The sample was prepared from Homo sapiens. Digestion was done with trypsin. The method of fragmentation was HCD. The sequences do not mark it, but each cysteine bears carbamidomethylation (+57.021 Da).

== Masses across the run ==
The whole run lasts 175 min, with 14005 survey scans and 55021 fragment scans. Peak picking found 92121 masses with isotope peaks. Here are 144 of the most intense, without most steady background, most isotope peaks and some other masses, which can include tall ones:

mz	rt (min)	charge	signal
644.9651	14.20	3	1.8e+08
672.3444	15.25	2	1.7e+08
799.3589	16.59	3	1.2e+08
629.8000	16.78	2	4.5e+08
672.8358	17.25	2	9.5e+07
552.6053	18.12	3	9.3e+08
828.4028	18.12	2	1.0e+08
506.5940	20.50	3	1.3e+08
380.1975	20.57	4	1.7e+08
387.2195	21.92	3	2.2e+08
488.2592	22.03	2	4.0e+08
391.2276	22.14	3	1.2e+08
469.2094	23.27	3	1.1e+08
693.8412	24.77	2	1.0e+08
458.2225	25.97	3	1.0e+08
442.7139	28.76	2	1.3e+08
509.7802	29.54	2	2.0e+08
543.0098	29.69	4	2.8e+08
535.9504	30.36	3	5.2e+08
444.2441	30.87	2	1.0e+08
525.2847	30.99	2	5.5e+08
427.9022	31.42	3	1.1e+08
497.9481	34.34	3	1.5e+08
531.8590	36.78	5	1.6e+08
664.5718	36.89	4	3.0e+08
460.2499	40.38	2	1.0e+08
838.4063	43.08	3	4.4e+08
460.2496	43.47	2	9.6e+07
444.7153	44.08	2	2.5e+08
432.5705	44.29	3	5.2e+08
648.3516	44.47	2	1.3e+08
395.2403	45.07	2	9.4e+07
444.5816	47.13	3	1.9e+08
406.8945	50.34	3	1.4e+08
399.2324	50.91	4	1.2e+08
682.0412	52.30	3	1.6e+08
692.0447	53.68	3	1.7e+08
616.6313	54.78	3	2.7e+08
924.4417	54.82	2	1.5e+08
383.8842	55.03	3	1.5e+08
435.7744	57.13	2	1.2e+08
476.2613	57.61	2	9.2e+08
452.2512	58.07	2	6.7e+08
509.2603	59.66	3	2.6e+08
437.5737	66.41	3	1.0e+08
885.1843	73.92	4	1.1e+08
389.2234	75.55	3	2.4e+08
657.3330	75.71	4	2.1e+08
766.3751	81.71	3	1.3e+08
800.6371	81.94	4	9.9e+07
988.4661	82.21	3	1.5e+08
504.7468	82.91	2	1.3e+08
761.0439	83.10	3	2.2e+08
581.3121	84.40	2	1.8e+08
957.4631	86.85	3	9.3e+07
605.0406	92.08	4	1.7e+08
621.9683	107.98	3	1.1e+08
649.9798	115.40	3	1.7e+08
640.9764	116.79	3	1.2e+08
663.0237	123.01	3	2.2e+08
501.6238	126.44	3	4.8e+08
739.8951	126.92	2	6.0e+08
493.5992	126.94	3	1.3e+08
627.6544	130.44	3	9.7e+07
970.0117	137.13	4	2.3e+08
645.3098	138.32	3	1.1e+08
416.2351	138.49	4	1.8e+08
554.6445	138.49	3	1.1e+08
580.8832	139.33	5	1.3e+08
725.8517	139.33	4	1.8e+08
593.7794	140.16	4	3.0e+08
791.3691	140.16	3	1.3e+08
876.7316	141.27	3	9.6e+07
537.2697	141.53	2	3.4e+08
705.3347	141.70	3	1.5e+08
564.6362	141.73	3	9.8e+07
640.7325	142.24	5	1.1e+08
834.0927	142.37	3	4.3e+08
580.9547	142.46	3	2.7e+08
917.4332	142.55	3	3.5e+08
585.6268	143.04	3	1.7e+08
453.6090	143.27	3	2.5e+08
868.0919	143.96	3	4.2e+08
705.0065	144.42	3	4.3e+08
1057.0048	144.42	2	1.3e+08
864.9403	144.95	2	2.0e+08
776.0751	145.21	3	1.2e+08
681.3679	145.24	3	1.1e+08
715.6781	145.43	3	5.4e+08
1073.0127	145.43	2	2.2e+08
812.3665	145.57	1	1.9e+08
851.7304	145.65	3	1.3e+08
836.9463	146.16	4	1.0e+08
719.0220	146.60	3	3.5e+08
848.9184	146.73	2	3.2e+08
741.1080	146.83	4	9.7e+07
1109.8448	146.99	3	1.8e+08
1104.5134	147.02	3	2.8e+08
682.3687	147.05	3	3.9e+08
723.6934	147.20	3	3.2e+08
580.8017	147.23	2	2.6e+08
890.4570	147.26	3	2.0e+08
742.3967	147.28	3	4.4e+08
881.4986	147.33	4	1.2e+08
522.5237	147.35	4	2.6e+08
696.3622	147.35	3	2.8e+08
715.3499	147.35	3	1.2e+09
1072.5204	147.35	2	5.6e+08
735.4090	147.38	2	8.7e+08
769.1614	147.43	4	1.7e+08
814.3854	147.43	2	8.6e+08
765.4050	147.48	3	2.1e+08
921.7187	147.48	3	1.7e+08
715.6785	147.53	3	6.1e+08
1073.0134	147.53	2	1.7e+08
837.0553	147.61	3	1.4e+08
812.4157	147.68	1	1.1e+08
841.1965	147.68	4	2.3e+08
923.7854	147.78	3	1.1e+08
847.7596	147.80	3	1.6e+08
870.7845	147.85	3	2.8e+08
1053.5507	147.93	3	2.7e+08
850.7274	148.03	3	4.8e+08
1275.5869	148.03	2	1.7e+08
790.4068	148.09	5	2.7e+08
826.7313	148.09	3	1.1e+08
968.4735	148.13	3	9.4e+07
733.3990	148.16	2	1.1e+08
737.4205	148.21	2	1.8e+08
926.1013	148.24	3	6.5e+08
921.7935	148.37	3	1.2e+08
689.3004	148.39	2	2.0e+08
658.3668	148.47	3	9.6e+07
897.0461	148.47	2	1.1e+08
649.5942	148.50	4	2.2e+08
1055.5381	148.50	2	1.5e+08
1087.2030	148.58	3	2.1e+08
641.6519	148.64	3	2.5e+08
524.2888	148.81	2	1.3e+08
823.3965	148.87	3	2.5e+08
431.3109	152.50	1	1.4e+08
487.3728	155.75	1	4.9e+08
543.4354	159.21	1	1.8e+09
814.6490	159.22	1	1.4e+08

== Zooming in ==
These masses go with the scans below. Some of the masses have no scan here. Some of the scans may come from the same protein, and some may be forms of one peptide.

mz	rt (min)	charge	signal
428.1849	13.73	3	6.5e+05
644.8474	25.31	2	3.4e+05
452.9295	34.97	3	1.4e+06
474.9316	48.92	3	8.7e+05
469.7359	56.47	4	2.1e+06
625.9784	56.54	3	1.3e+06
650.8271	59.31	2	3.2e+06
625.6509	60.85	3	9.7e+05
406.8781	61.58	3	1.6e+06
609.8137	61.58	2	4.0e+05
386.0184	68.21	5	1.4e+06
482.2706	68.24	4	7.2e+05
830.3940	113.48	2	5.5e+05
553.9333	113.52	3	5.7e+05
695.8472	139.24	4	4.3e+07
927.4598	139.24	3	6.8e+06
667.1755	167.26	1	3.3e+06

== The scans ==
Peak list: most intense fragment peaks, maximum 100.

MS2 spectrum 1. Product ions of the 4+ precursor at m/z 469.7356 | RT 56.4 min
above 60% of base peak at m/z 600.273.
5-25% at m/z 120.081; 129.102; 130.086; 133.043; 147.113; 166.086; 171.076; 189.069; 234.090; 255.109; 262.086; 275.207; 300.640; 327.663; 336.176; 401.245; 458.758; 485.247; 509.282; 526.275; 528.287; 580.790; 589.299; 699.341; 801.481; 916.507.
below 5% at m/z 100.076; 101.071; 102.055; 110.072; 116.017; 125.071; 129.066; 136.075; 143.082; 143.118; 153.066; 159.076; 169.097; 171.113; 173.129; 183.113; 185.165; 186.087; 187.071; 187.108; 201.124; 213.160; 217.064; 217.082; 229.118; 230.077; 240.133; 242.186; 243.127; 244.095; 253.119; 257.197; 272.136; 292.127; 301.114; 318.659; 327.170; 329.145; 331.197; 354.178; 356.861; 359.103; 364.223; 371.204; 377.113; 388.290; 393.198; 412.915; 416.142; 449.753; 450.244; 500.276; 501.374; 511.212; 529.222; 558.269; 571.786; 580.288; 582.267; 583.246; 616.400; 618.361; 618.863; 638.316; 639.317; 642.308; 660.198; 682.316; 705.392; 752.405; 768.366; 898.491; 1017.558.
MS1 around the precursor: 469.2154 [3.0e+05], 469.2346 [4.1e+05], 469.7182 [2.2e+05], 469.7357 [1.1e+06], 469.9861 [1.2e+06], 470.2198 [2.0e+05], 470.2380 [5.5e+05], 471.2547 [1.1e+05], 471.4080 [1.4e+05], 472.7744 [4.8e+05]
Interpreted peaks: 147.113 y1; 275.207 y2; 388.290 y3; 501.374 y4; 616.400 y5; 801.481 y7; 401.245 y7++; 916.507 y8; 458.758 y8++; 1017.558 y9; 509.282 y9++; 589.299 y10++; 393.198 y10+++; 272.136 b2; 371.204 b3; 485.247 b4; 243.127 b4++; 600.273 b5; 300.640 b5++; 699.341 b6; 129.102 y1-H2O; 130.086 y1-NH3; 257.197 y2-H2O; 364.223 y6-NH3++; 898.491 y8-H2O; 449.753 y8-H2O++; 450.244 y8-NH3++; 500.276 y9-H2O++; 580.288 y10-H2O++; 580.790 y10-NH3++; 255.109 b2-NH3; 354.178 b3-NH3; 582.267 b5-H2O; 583.246 b5-NH3; 292.127 b5-NH3++; 682.316 b6-NH3; 529.222 b9-H2O++; 186.087 internal-GQ; 201.124 internal-DL-CO; 217.082 internal-TN(deam); 229.118 internal-DL; 230.077 internal-ND; 234.090 internal-CT-CO; 242.186 internal-IK; 244.095 internal-QD; 262.086 internal-CT; 301.114 internal-N(deam)GQ; 329.145 internal-VND; 359.103 internal-CTN(deam)-H2O; 377.113 internal-CTN(deam); 416.142 internal-N(deam)GQD; 101.071 immonium Q; 133.043 immonium C(cam)
Putative peptide: DRVNDVCTN(deam)GQDLIKK 99%

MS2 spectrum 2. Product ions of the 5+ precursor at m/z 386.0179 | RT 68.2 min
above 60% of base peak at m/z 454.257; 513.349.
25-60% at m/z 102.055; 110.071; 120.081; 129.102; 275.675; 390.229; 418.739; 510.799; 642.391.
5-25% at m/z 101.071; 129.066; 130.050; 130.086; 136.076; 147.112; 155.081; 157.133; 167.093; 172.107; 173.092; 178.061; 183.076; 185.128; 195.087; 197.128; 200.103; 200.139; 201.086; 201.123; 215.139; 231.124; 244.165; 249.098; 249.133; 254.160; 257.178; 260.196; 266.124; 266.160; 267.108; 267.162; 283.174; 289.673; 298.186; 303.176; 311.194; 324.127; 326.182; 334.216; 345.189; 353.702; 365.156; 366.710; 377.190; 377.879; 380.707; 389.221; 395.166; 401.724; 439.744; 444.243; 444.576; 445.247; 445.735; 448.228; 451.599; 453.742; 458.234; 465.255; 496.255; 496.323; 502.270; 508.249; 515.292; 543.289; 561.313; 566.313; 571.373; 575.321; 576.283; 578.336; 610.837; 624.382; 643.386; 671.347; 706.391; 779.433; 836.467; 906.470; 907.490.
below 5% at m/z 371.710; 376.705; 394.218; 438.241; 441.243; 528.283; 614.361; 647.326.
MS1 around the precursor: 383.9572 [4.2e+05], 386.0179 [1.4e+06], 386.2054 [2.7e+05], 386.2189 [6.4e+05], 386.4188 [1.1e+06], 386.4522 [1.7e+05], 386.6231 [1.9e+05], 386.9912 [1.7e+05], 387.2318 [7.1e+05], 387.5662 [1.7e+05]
Interpreted peaks: 147.112 y1; 260.196 y2; 513.349 y4; 257.178 y4++; 642.391 y5; 390.229 y6++; 836.467 y7; 418.739 y7++; 454.257 y8++; 303.176 y8+++; 510.799 y9++; 575.321 y10++; 610.837 y11++; 266.160 b2; 394.218 b3; 465.255 b4; 578.336 b5; 289.673 b5++; 706.391 b6; 353.702 b6++; 389.221 b7++; 906.470 b8; 453.742 b8++; 129.102 y1-H2O; 130.086 y1-NH3; 200.139 y3-NH3++; 496.323 y4-NH3; 624.382 y5-H2O; 566.313 y10-H2O++; 249.133 b2-NH3; 377.190 b3-NH3; 448.228 b4-NH3; 561.313 b5-NH3; 345.189 b6-NH3++; 380.707 b7-NH3++; 129.066 internal-AG; 157.133 internal-AL-CO; 167.093 internal-GH-CO; 172.107 internal-QA-CO; 173.092 internal-AE-CO; 183.076 internal-AE-H2O; 185.128 internal-AL; 195.087 internal-GH; 200.103 internal-QA; 201.086 internal-AE; 249.098 internal-HE-H2O; 254.160 internal-PR; 266.124 internal-HQ; 267.108 internal-HE; 324.127 internal-GHE; 395.166 internal-AGHE; 441.243 internal-QALQ; 101.071 immonium Q; 102.055 immonium E; 110.071 immonium H
Putative peptide: KHQALQAEIAGHEPRIK 99%

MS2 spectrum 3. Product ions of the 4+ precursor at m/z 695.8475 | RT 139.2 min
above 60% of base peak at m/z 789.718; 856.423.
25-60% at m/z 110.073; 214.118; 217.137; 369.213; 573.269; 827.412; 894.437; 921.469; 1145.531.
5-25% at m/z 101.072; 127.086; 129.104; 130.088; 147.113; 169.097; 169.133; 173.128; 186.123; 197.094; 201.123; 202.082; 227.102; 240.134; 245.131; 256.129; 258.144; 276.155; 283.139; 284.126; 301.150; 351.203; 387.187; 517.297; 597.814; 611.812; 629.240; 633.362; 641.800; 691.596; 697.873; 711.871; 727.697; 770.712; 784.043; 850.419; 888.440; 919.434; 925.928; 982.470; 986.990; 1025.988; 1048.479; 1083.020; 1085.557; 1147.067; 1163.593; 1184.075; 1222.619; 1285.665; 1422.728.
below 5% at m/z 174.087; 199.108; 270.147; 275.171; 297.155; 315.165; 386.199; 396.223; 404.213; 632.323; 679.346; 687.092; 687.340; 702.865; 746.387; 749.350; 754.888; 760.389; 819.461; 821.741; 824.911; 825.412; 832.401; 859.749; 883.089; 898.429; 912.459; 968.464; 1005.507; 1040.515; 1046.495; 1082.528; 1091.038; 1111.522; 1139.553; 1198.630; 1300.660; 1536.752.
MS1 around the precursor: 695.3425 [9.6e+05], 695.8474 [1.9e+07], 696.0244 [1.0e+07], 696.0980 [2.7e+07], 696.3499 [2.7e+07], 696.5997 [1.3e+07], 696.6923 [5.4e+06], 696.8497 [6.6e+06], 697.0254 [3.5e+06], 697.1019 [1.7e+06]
Interpreted peaks: 147.113 y1; 276.155 y2; 404.213 y3; 517.297 y4; 632.323 y5; 832.401 y7; 919.434 y8; 1048.479 y9; 1145.531 y10; 573.269 y10++; 641.800 y11++; 749.350 y13++; 1040.515 y18++; 1091.038 y19++; 727.697 y19+++; 770.712 y20+++; 1184.075 y21++; 789.718 y21+++; 827.412 y22+++; 856.423 y23+++; 894.437 y24+++; 214.118 b2; 301.150 b3; 130.088 y1-NH3; 258.144 y2-H2O; 386.199 y3-H2O; 387.187 y3-NH3; 1082.528 y19-NH3++; 197.094 b2-NH3; 283.139 b3-H2O; 284.126 b3-NH3; 396.223 b4-H2O; 697.873 b13-NH3++; 186.123 a2; 691.596 parent-NH3++++; 173.128 internal-SL-CO; 174.087 internal-NS-CO; 199.108 internal-PE-CO; 201.123 internal-SL; 202.082 internal-NS; 227.102 internal-PE; 297.155 internal-NSL-H2O; 315.165 internal-NSL; 629.240 internal-PESAED; 110.073 immonium H
Putative peptide: VNSLGETAERLIQSHPESAEDLQEK 99%

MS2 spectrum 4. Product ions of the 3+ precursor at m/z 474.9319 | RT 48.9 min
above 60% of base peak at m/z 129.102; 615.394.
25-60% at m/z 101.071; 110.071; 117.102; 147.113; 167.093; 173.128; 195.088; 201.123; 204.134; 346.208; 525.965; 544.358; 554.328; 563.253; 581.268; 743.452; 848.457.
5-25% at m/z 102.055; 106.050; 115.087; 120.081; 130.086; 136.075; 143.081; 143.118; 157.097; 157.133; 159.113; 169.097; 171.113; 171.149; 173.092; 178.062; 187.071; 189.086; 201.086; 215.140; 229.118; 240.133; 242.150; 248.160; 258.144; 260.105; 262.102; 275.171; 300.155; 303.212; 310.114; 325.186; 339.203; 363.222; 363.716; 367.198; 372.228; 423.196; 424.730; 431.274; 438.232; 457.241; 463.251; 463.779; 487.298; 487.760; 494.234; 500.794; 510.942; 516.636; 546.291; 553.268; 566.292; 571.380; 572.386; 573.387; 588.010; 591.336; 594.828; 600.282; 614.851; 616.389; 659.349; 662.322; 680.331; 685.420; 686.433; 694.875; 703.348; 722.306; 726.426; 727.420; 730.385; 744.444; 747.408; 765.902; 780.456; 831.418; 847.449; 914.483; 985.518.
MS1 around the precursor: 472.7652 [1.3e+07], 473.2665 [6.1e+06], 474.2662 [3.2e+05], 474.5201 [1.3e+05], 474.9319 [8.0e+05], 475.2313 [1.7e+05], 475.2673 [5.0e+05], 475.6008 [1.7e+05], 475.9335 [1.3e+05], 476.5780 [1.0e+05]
Interpreted peaks: 147.113 y1; 303.212 y2; 431.274 y3; 544.358 y4; 615.394 y5; 743.452 y6; 372.228 y6++; 500.794 y9++; 614.851 y11++; 195.088 b2; 310.114 b3; 423.196 b4; 494.234 b5; 581.268 b6; 680.331 b7; 129.102 y1-H2O; 130.086 y1-NH3; 726.426 y6-NH3; 363.716 y6-NH3++; 563.253 b6-H2O; 662.322 b7-H2O; 487.760 b10-H2O++; 167.093 a2; 553.268 a6; 240.133 internal-ASV-H2O; 258.144 internal-ASV; 300.155 internal-DLA; 101.071 immonium Q; 110.071 immonium H
Putative peptide: GHDLASVQALQRK 99%

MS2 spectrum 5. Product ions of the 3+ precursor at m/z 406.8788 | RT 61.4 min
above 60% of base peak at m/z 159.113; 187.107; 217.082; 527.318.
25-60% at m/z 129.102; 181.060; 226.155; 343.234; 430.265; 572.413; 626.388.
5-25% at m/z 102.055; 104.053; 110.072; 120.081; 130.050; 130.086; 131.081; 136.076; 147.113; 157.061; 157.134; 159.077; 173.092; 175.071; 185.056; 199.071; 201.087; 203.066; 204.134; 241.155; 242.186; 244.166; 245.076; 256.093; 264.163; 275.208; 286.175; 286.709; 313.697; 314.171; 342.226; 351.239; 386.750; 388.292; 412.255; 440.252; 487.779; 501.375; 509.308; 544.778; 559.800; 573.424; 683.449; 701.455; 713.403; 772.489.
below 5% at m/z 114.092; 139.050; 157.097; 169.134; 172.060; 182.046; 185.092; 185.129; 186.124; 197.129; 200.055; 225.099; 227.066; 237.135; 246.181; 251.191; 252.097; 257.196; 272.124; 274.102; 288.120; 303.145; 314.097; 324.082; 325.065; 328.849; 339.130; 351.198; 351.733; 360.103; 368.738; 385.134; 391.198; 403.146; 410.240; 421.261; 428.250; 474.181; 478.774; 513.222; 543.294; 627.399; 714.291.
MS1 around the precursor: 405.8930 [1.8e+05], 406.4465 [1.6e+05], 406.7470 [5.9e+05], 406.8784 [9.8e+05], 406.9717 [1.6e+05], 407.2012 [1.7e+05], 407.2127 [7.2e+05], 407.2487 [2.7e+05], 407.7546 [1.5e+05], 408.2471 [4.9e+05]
Interpreted peaks: 147.113 y1; 275.208 y2; 388.292 y3; 501.375 y4; 251.191 y4++; 572.413 y5; 286.709 y5++; 701.455 y6; 772.489 y7; 386.750 y7++; 430.265 y8++; 487.779 y9++; 245.076 b2; 360.103 b3; 129.102 y1-H2O; 130.086 y1-NH3; 257.196 y2-H2O; 683.449 y6-H2O; 342.226 y6-H2O++; 421.261 y8-H2O++; 478.774 y9-H2O++; 543.294 y10-H2O++; 227.066 b2-H2O; 217.082 a2; 256.093 internal-DSA-H2O; 272.124 internal-AEA; 274.102 internal-DSA; 288.120 internal-SAE; 314.171 internal-EAL; 403.146 internal-EDSA; 102.055 immonium E
Putative peptide: DEDSAEALLKK 99%

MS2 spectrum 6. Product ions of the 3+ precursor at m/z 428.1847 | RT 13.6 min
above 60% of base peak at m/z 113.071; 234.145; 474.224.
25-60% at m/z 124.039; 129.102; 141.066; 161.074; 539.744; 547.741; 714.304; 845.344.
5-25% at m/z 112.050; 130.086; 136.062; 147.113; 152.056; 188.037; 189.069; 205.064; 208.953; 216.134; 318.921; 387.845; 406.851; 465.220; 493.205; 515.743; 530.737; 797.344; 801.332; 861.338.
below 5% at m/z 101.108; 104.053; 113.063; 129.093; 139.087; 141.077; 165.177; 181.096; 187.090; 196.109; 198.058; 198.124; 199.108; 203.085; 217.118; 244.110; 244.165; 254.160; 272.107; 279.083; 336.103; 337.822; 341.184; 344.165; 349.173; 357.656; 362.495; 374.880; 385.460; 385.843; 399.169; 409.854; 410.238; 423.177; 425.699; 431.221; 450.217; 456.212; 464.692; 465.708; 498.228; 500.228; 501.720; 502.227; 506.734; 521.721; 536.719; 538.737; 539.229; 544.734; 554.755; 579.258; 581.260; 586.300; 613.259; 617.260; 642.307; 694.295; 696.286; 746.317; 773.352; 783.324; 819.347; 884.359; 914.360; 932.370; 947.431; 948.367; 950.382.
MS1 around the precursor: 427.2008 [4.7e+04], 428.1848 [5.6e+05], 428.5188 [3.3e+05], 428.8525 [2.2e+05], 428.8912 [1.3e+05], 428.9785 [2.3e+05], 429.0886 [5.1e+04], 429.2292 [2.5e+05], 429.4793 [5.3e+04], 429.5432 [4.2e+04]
Interpreted peaks: 147.113 y1; 234.145 y2; 349.173 y3; 450.217 y4; 579.258 y5; 694.295 y6; 425.699 y7++; 947.431 y8; 474.224 y8++; 539.744 y9++; 613.259 y10++; 205.064 b2; 336.103 b3; 129.102 y1-H2O; 130.086 y1-NH3; 216.134 y2-H2O; 217.118 y2-NH3; 465.220 y8-H2O++; 465.708 y8-NH3++; 530.737 y9-H2O++; 581.260 y10-CH4SO++; 141.066 b2-CH4SO; 272.107 b3-CH4SO; 406.851 parent-CH4SO+++; 498.228 internal-PRDE; 500.228 internal-MPRD; 502.227 internal-RDET; 714.304 internal-PRDETD; 101.108 immonium K; 104.053 immonium M
Putative peptide: GM(ox)MPRDETDSK 80% / GMM(ox)PRDETDSK 15%
The site of the modification is ambiguous.

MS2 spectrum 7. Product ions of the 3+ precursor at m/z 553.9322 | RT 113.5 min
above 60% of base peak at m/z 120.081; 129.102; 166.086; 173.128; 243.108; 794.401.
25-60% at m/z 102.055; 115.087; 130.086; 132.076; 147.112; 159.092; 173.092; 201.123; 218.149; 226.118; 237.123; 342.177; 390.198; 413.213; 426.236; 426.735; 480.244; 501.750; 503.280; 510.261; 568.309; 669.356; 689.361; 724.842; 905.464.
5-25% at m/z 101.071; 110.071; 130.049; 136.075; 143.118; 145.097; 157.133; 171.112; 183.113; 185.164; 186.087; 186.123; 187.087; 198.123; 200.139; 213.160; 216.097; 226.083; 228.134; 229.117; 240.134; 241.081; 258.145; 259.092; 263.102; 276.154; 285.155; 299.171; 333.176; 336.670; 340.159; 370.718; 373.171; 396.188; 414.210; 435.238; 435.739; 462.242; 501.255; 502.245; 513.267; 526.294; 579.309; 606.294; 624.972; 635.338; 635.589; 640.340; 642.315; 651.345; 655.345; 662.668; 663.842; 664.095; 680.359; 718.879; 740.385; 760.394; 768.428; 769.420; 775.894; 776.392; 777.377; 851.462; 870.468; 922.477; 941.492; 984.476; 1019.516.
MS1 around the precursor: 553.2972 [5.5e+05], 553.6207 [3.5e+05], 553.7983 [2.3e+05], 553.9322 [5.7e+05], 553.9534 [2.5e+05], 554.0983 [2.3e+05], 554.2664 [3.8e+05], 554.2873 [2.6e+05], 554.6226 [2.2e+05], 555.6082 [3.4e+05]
Interpreted peaks: 147.112 y1; 276.154 y2; 390.198 y3; 503.280 y4; 689.361 y5; 760.394 y6; 171.112 b2; 285.155 b3; 513.267 b5; 129.102 y1-H2O; 130.086 y1-NH3; 258.145 y2-H2O; 373.171 y3-NH3; 187.087 y3-NH3++; 336.670 y5-NH3++; 143.118 a2; 102.055 immonium E; 159.092 immonium W
Putative peptide: VANVEEEEAWINEK 99%

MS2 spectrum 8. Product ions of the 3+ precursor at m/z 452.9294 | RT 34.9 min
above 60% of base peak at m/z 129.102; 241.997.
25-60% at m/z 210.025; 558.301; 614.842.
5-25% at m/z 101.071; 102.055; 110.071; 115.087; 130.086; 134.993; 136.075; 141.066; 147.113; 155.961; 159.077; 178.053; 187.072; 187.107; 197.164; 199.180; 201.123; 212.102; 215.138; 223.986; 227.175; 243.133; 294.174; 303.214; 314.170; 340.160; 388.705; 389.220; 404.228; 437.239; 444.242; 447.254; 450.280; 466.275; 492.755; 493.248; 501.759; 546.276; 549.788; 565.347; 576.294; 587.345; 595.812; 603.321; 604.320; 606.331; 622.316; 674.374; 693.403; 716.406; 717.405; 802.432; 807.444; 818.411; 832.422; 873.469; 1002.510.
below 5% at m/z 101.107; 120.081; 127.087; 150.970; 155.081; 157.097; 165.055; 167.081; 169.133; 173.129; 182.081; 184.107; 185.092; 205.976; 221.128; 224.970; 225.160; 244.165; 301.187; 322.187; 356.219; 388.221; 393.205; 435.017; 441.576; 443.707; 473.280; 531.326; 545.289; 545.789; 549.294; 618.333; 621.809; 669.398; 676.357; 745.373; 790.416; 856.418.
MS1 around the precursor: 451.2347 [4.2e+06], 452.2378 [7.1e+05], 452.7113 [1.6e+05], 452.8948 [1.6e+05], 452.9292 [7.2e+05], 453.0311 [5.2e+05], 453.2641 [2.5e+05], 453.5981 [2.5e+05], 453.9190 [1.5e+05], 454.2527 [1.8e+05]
Interpreted peaks: 147.113 y1; 303.214 y2; 450.280 y3; 587.345 y4; 294.174 y4++; 674.374 y5; 802.432 y6; 873.469 y7; 437.239 y7++; 1002.510 y8; 501.759 y8++; 558.301 y9++; 614.842 y10++; 129.102 y1-H2O; 130.086 y1-NH3; 393.205 y6-NH3++; 492.755 y8-H2O++; 493.248 y8-NH3++; 549.294 y9-H2O++; 549.788 y9-NH3++; 606.331 y10-NH3++; 225.160 b2-NH3; 169.133 b3-H2O++; 101.107 a1; 447.254 parent-NH3+++; 314.170 internal-LEA; 356.219 internal-LLE; 101.071 immonium Q; 102.055 immonium E; 110.071 immonium H; 120.081 immonium F
Putative peptide: KLLEAQSHFRK 99%

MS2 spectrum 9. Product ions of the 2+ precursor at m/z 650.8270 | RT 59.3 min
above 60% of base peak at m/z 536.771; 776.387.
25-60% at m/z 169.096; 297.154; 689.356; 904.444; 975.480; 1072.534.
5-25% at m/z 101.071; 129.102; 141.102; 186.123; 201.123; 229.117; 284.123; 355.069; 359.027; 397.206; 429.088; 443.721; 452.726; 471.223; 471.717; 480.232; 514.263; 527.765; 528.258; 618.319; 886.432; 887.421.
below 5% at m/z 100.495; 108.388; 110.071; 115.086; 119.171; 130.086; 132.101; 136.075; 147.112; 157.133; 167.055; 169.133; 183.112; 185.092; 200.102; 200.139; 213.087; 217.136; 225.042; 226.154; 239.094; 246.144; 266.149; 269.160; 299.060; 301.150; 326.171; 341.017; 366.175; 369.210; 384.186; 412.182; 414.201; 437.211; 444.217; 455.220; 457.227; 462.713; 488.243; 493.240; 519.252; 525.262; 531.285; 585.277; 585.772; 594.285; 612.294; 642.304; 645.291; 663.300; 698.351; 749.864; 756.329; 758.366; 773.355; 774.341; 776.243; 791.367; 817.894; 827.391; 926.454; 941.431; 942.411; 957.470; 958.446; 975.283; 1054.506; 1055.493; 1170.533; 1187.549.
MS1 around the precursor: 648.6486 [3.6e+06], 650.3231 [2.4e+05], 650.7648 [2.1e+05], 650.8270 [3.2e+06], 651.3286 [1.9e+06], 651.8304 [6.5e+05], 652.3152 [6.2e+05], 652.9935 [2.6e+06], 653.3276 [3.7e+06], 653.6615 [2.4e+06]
Interpreted peaks: 132.101 y1; 246.144 y2; 531.285 y4; 618.319 y5; 689.356 y6; 776.387 y7; 904.444 y8; 452.726 y8++; 975.480 y9; 488.243 y9++; 1072.534 y10; 536.771 y10++; 1187.549 y11; 594.285 y11++; 229.117 b2; 326.171 b3; 397.206 b4; 525.262 b5; 612.294 b6; 926.454 b9; 528.258 b10++; 585.277 b11++; 514.263 y4-NH3; 758.366 y7-H2O; 886.432 y8-H2O; 887.421 y8-NH3; 443.721 y8-H2O++; 444.217 y8-NH3++; 957.470 y9-H2O; 958.446 y9-NH3; 527.765 y10-H2O++; 1170.533 y11-NH3; 585.772 y11-NH3++; 455.220 b9-NH3++; 519.252 b10-H2O++; 201.123 a2; 369.210 a4; 642.304 parent-NH3++; 141.102 internal-PA-CO; 169.096 internal-PA; 185.092 internal-DP-CO; 200.102 internal-AQ; 213.087 internal-DP; 284.123 internal-DPA; 297.154 internal-PAQ; 384.186 internal-PAQS; 412.182 internal-DPAQ; 101.071 immonium Q
Putative peptide: LDPAQSASRENL 99%

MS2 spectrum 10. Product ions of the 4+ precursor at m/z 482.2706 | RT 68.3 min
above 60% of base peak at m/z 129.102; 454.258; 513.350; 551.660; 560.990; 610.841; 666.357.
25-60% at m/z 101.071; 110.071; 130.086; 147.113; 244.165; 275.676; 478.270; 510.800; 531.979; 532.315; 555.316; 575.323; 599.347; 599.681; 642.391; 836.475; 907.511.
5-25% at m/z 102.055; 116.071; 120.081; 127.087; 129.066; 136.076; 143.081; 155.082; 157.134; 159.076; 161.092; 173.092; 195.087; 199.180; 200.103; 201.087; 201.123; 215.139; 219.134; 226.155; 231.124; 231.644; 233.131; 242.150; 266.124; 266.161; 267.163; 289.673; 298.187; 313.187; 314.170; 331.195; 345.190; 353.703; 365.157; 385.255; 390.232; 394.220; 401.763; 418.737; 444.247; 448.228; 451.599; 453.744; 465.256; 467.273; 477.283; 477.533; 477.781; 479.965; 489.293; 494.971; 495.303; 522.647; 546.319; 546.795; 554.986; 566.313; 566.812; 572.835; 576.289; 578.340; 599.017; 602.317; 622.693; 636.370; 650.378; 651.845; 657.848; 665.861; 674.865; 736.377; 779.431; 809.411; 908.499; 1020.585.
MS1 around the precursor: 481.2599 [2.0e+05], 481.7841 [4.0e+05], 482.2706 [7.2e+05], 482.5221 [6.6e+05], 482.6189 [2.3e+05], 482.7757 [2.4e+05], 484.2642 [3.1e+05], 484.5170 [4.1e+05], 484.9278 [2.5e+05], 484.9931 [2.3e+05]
Same neutral mass as scan 2, in a different charge state and at about the same time. The peaks in common include scan 2's y5, y6++, y7, y7++, y8++, y9++, y10++ and y11++.
Interpreted peaks: 147.113 y1; 513.350 y4; 642.391 y5; 390.232 y6++; 836.475 y7; 418.737 y7++; 907.511 y8; 454.258 y8++; 1020.585 y9; 510.800 y9++; 575.323 y10++; 610.841 y11++; 674.865 y12++; 266.161 b2; 394.220 b3; 465.256 b4; 233.131 b4++; 578.340 b5; 289.673 b5++; 353.703 b6++; 453.744 b8++; 129.102 y1-H2O; 130.086 y1-NH3; 313.187 y5-NH3++; 566.313 y10-H2O++; 566.812 y10-NH3++; 665.861 y12-H2O++; 666.357 y12-NH3++; 448.228 b4-NH3; 345.190 b6-NH3++; 242.150 internal-IAG; 266.124 internal-AGH; 314.170 internal-AEI; 101.071 immonium Q; 102.055 immonium E; 110.071 immonium H
Putative peptide: KHQALQAEIAGHEPRIK 99%

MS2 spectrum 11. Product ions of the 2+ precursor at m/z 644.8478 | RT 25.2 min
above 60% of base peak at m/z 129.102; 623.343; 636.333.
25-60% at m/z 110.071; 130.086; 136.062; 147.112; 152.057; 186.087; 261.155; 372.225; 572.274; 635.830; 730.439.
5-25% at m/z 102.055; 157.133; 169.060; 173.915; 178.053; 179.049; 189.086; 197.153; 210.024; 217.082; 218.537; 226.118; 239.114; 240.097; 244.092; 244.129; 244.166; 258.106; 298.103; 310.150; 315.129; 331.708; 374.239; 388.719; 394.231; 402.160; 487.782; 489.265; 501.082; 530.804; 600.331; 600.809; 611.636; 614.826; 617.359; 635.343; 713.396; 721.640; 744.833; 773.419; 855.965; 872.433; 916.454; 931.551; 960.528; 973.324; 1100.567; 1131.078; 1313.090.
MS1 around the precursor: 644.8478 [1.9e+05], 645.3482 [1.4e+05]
Interpreted peaks: 147.112 y1; 261.155 y2; 374.239 y3; 489.265 y4; 617.359 y5; 730.439 y6; 186.087 b2; 315.129 b3; 402.160 b4; 129.102 y1-H2O; 130.086 y1-NH3; 244.129 y2-NH3; 600.331 y5-NH3; 169.060 b2-NH3; 298.103 b3-NH3; 635.343 parent-H2O++; 102.055 immonium E
Putative peptide: ANESRLKDINK selected as M+1 90%

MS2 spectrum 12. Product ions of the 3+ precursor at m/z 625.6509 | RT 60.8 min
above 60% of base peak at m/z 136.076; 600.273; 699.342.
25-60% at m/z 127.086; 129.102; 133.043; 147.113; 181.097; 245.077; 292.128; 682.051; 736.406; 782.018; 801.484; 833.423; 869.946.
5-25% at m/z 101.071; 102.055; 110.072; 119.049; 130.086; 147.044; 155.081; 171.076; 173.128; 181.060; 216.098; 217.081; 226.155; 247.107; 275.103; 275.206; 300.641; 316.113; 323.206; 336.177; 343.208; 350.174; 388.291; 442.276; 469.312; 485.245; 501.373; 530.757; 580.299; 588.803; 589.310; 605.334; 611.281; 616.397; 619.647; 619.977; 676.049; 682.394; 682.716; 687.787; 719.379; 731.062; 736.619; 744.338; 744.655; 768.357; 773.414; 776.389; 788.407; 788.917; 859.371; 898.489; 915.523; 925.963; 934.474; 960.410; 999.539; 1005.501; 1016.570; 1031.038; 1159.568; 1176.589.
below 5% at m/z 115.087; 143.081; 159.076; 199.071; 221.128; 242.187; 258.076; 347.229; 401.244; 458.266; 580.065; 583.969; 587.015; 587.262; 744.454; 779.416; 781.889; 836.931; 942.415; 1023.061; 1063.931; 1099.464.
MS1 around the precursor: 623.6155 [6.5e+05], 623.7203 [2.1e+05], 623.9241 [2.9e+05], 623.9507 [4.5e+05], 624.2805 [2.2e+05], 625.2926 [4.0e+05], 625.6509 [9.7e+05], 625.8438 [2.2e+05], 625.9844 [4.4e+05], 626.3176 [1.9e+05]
Against scan 1, this peptide measures about 0.98 Da lighter. Shared peaks include that scan's b6, y1, y2, y3, y4, y5, y7 and y7++. Moved by the same mass, divided by the ion's charge: that scan's y8 to 915.523, y8++ to 458.266, y9 to 1016.570, y10++ to 588.803.
Interpreted peaks: 147.113 y1; 275.206 y2; 388.291 y3; 501.373 y4; 616.397 y5; 744.454 y6; 801.484 y7; 401.244 y7++; 915.523 y8; 458.266 y8++; 1016.570 y9; 1176.589 y10; 588.803 y10++; 485.245 b4; 600.273 b5; 300.641 b5++; 699.342 b6; 350.174 b6++; 859.371 b7; 960.410 b8; 687.787 b12++; 744.338 b13++; 129.102 y1-H2O; 130.086 y1-NH3; 898.489 y8-NH3; 999.539 y9-NH3; 1159.568 y10-NH3; 292.128 b5-NH3++; 942.415 b8-H2O; 343.208 a3; 619.647 parent-H2O+++; 619.977 parent-NH3+++; 101.071 immonium Q; 133.043 immonium C(cam)
Putative peptide: DRVNDVCTNGQDLIKK 99%

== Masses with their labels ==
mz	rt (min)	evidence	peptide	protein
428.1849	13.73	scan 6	GM(ox)MPRDETDSK (site uncertain)	SPTAN1
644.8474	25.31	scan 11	ANESRLKDINK selected as M+1	SPTAN1
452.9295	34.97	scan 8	KLLEAQSHFRK	SPTAN1
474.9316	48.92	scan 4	GHDLASVQALQRK	SPTAN1
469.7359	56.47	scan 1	DRVNDVCTN(deam)GQDLIKK	SPTAN1
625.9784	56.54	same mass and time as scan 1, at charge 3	DRVNDVCTN(deam)GQDLIKK	SPTAN1
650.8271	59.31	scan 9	LDPAQSASRENL	SPTAN1
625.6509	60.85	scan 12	DRVNDVCTNGQDLIKK	SPTAN1
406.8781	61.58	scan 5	DEDSAEALLKK	SPTAN1
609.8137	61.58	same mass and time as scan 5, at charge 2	DEDSAEALLKK	SPTAN1
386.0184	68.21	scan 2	KHQALQAEIAGHEPRIK	SPTAN1
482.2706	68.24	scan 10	KHQALQAEIAGHEPRIK	SPTAN1
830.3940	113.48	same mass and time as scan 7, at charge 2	VANVEEEEAWINEK	SPTAN1
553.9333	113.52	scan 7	VANVEEEEAWINEK	SPTAN1
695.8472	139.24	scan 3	VNSLGETAERLIQSHPESAEDLQEK	SPTAN1
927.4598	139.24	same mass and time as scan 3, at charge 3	VNSLGETAERLIQSHPESAEDLQEK	SPTAN1
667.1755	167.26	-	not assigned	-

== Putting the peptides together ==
- Scans 1, 2, 3, 4, 5, 6, 7, 8, 9, 10, 11 and 12: 10 peptides of Spectrin alpha chain, non-erythrocytic 1 (SPTAN1, Q13813). These scans cover residues 825-841, 921-931, 1024-1035, 1142-1152, 1177-1187, 1262-1274, 1289-1313, 1876-1889, 1924-1939 and 2078-2088 of its 2472 residues.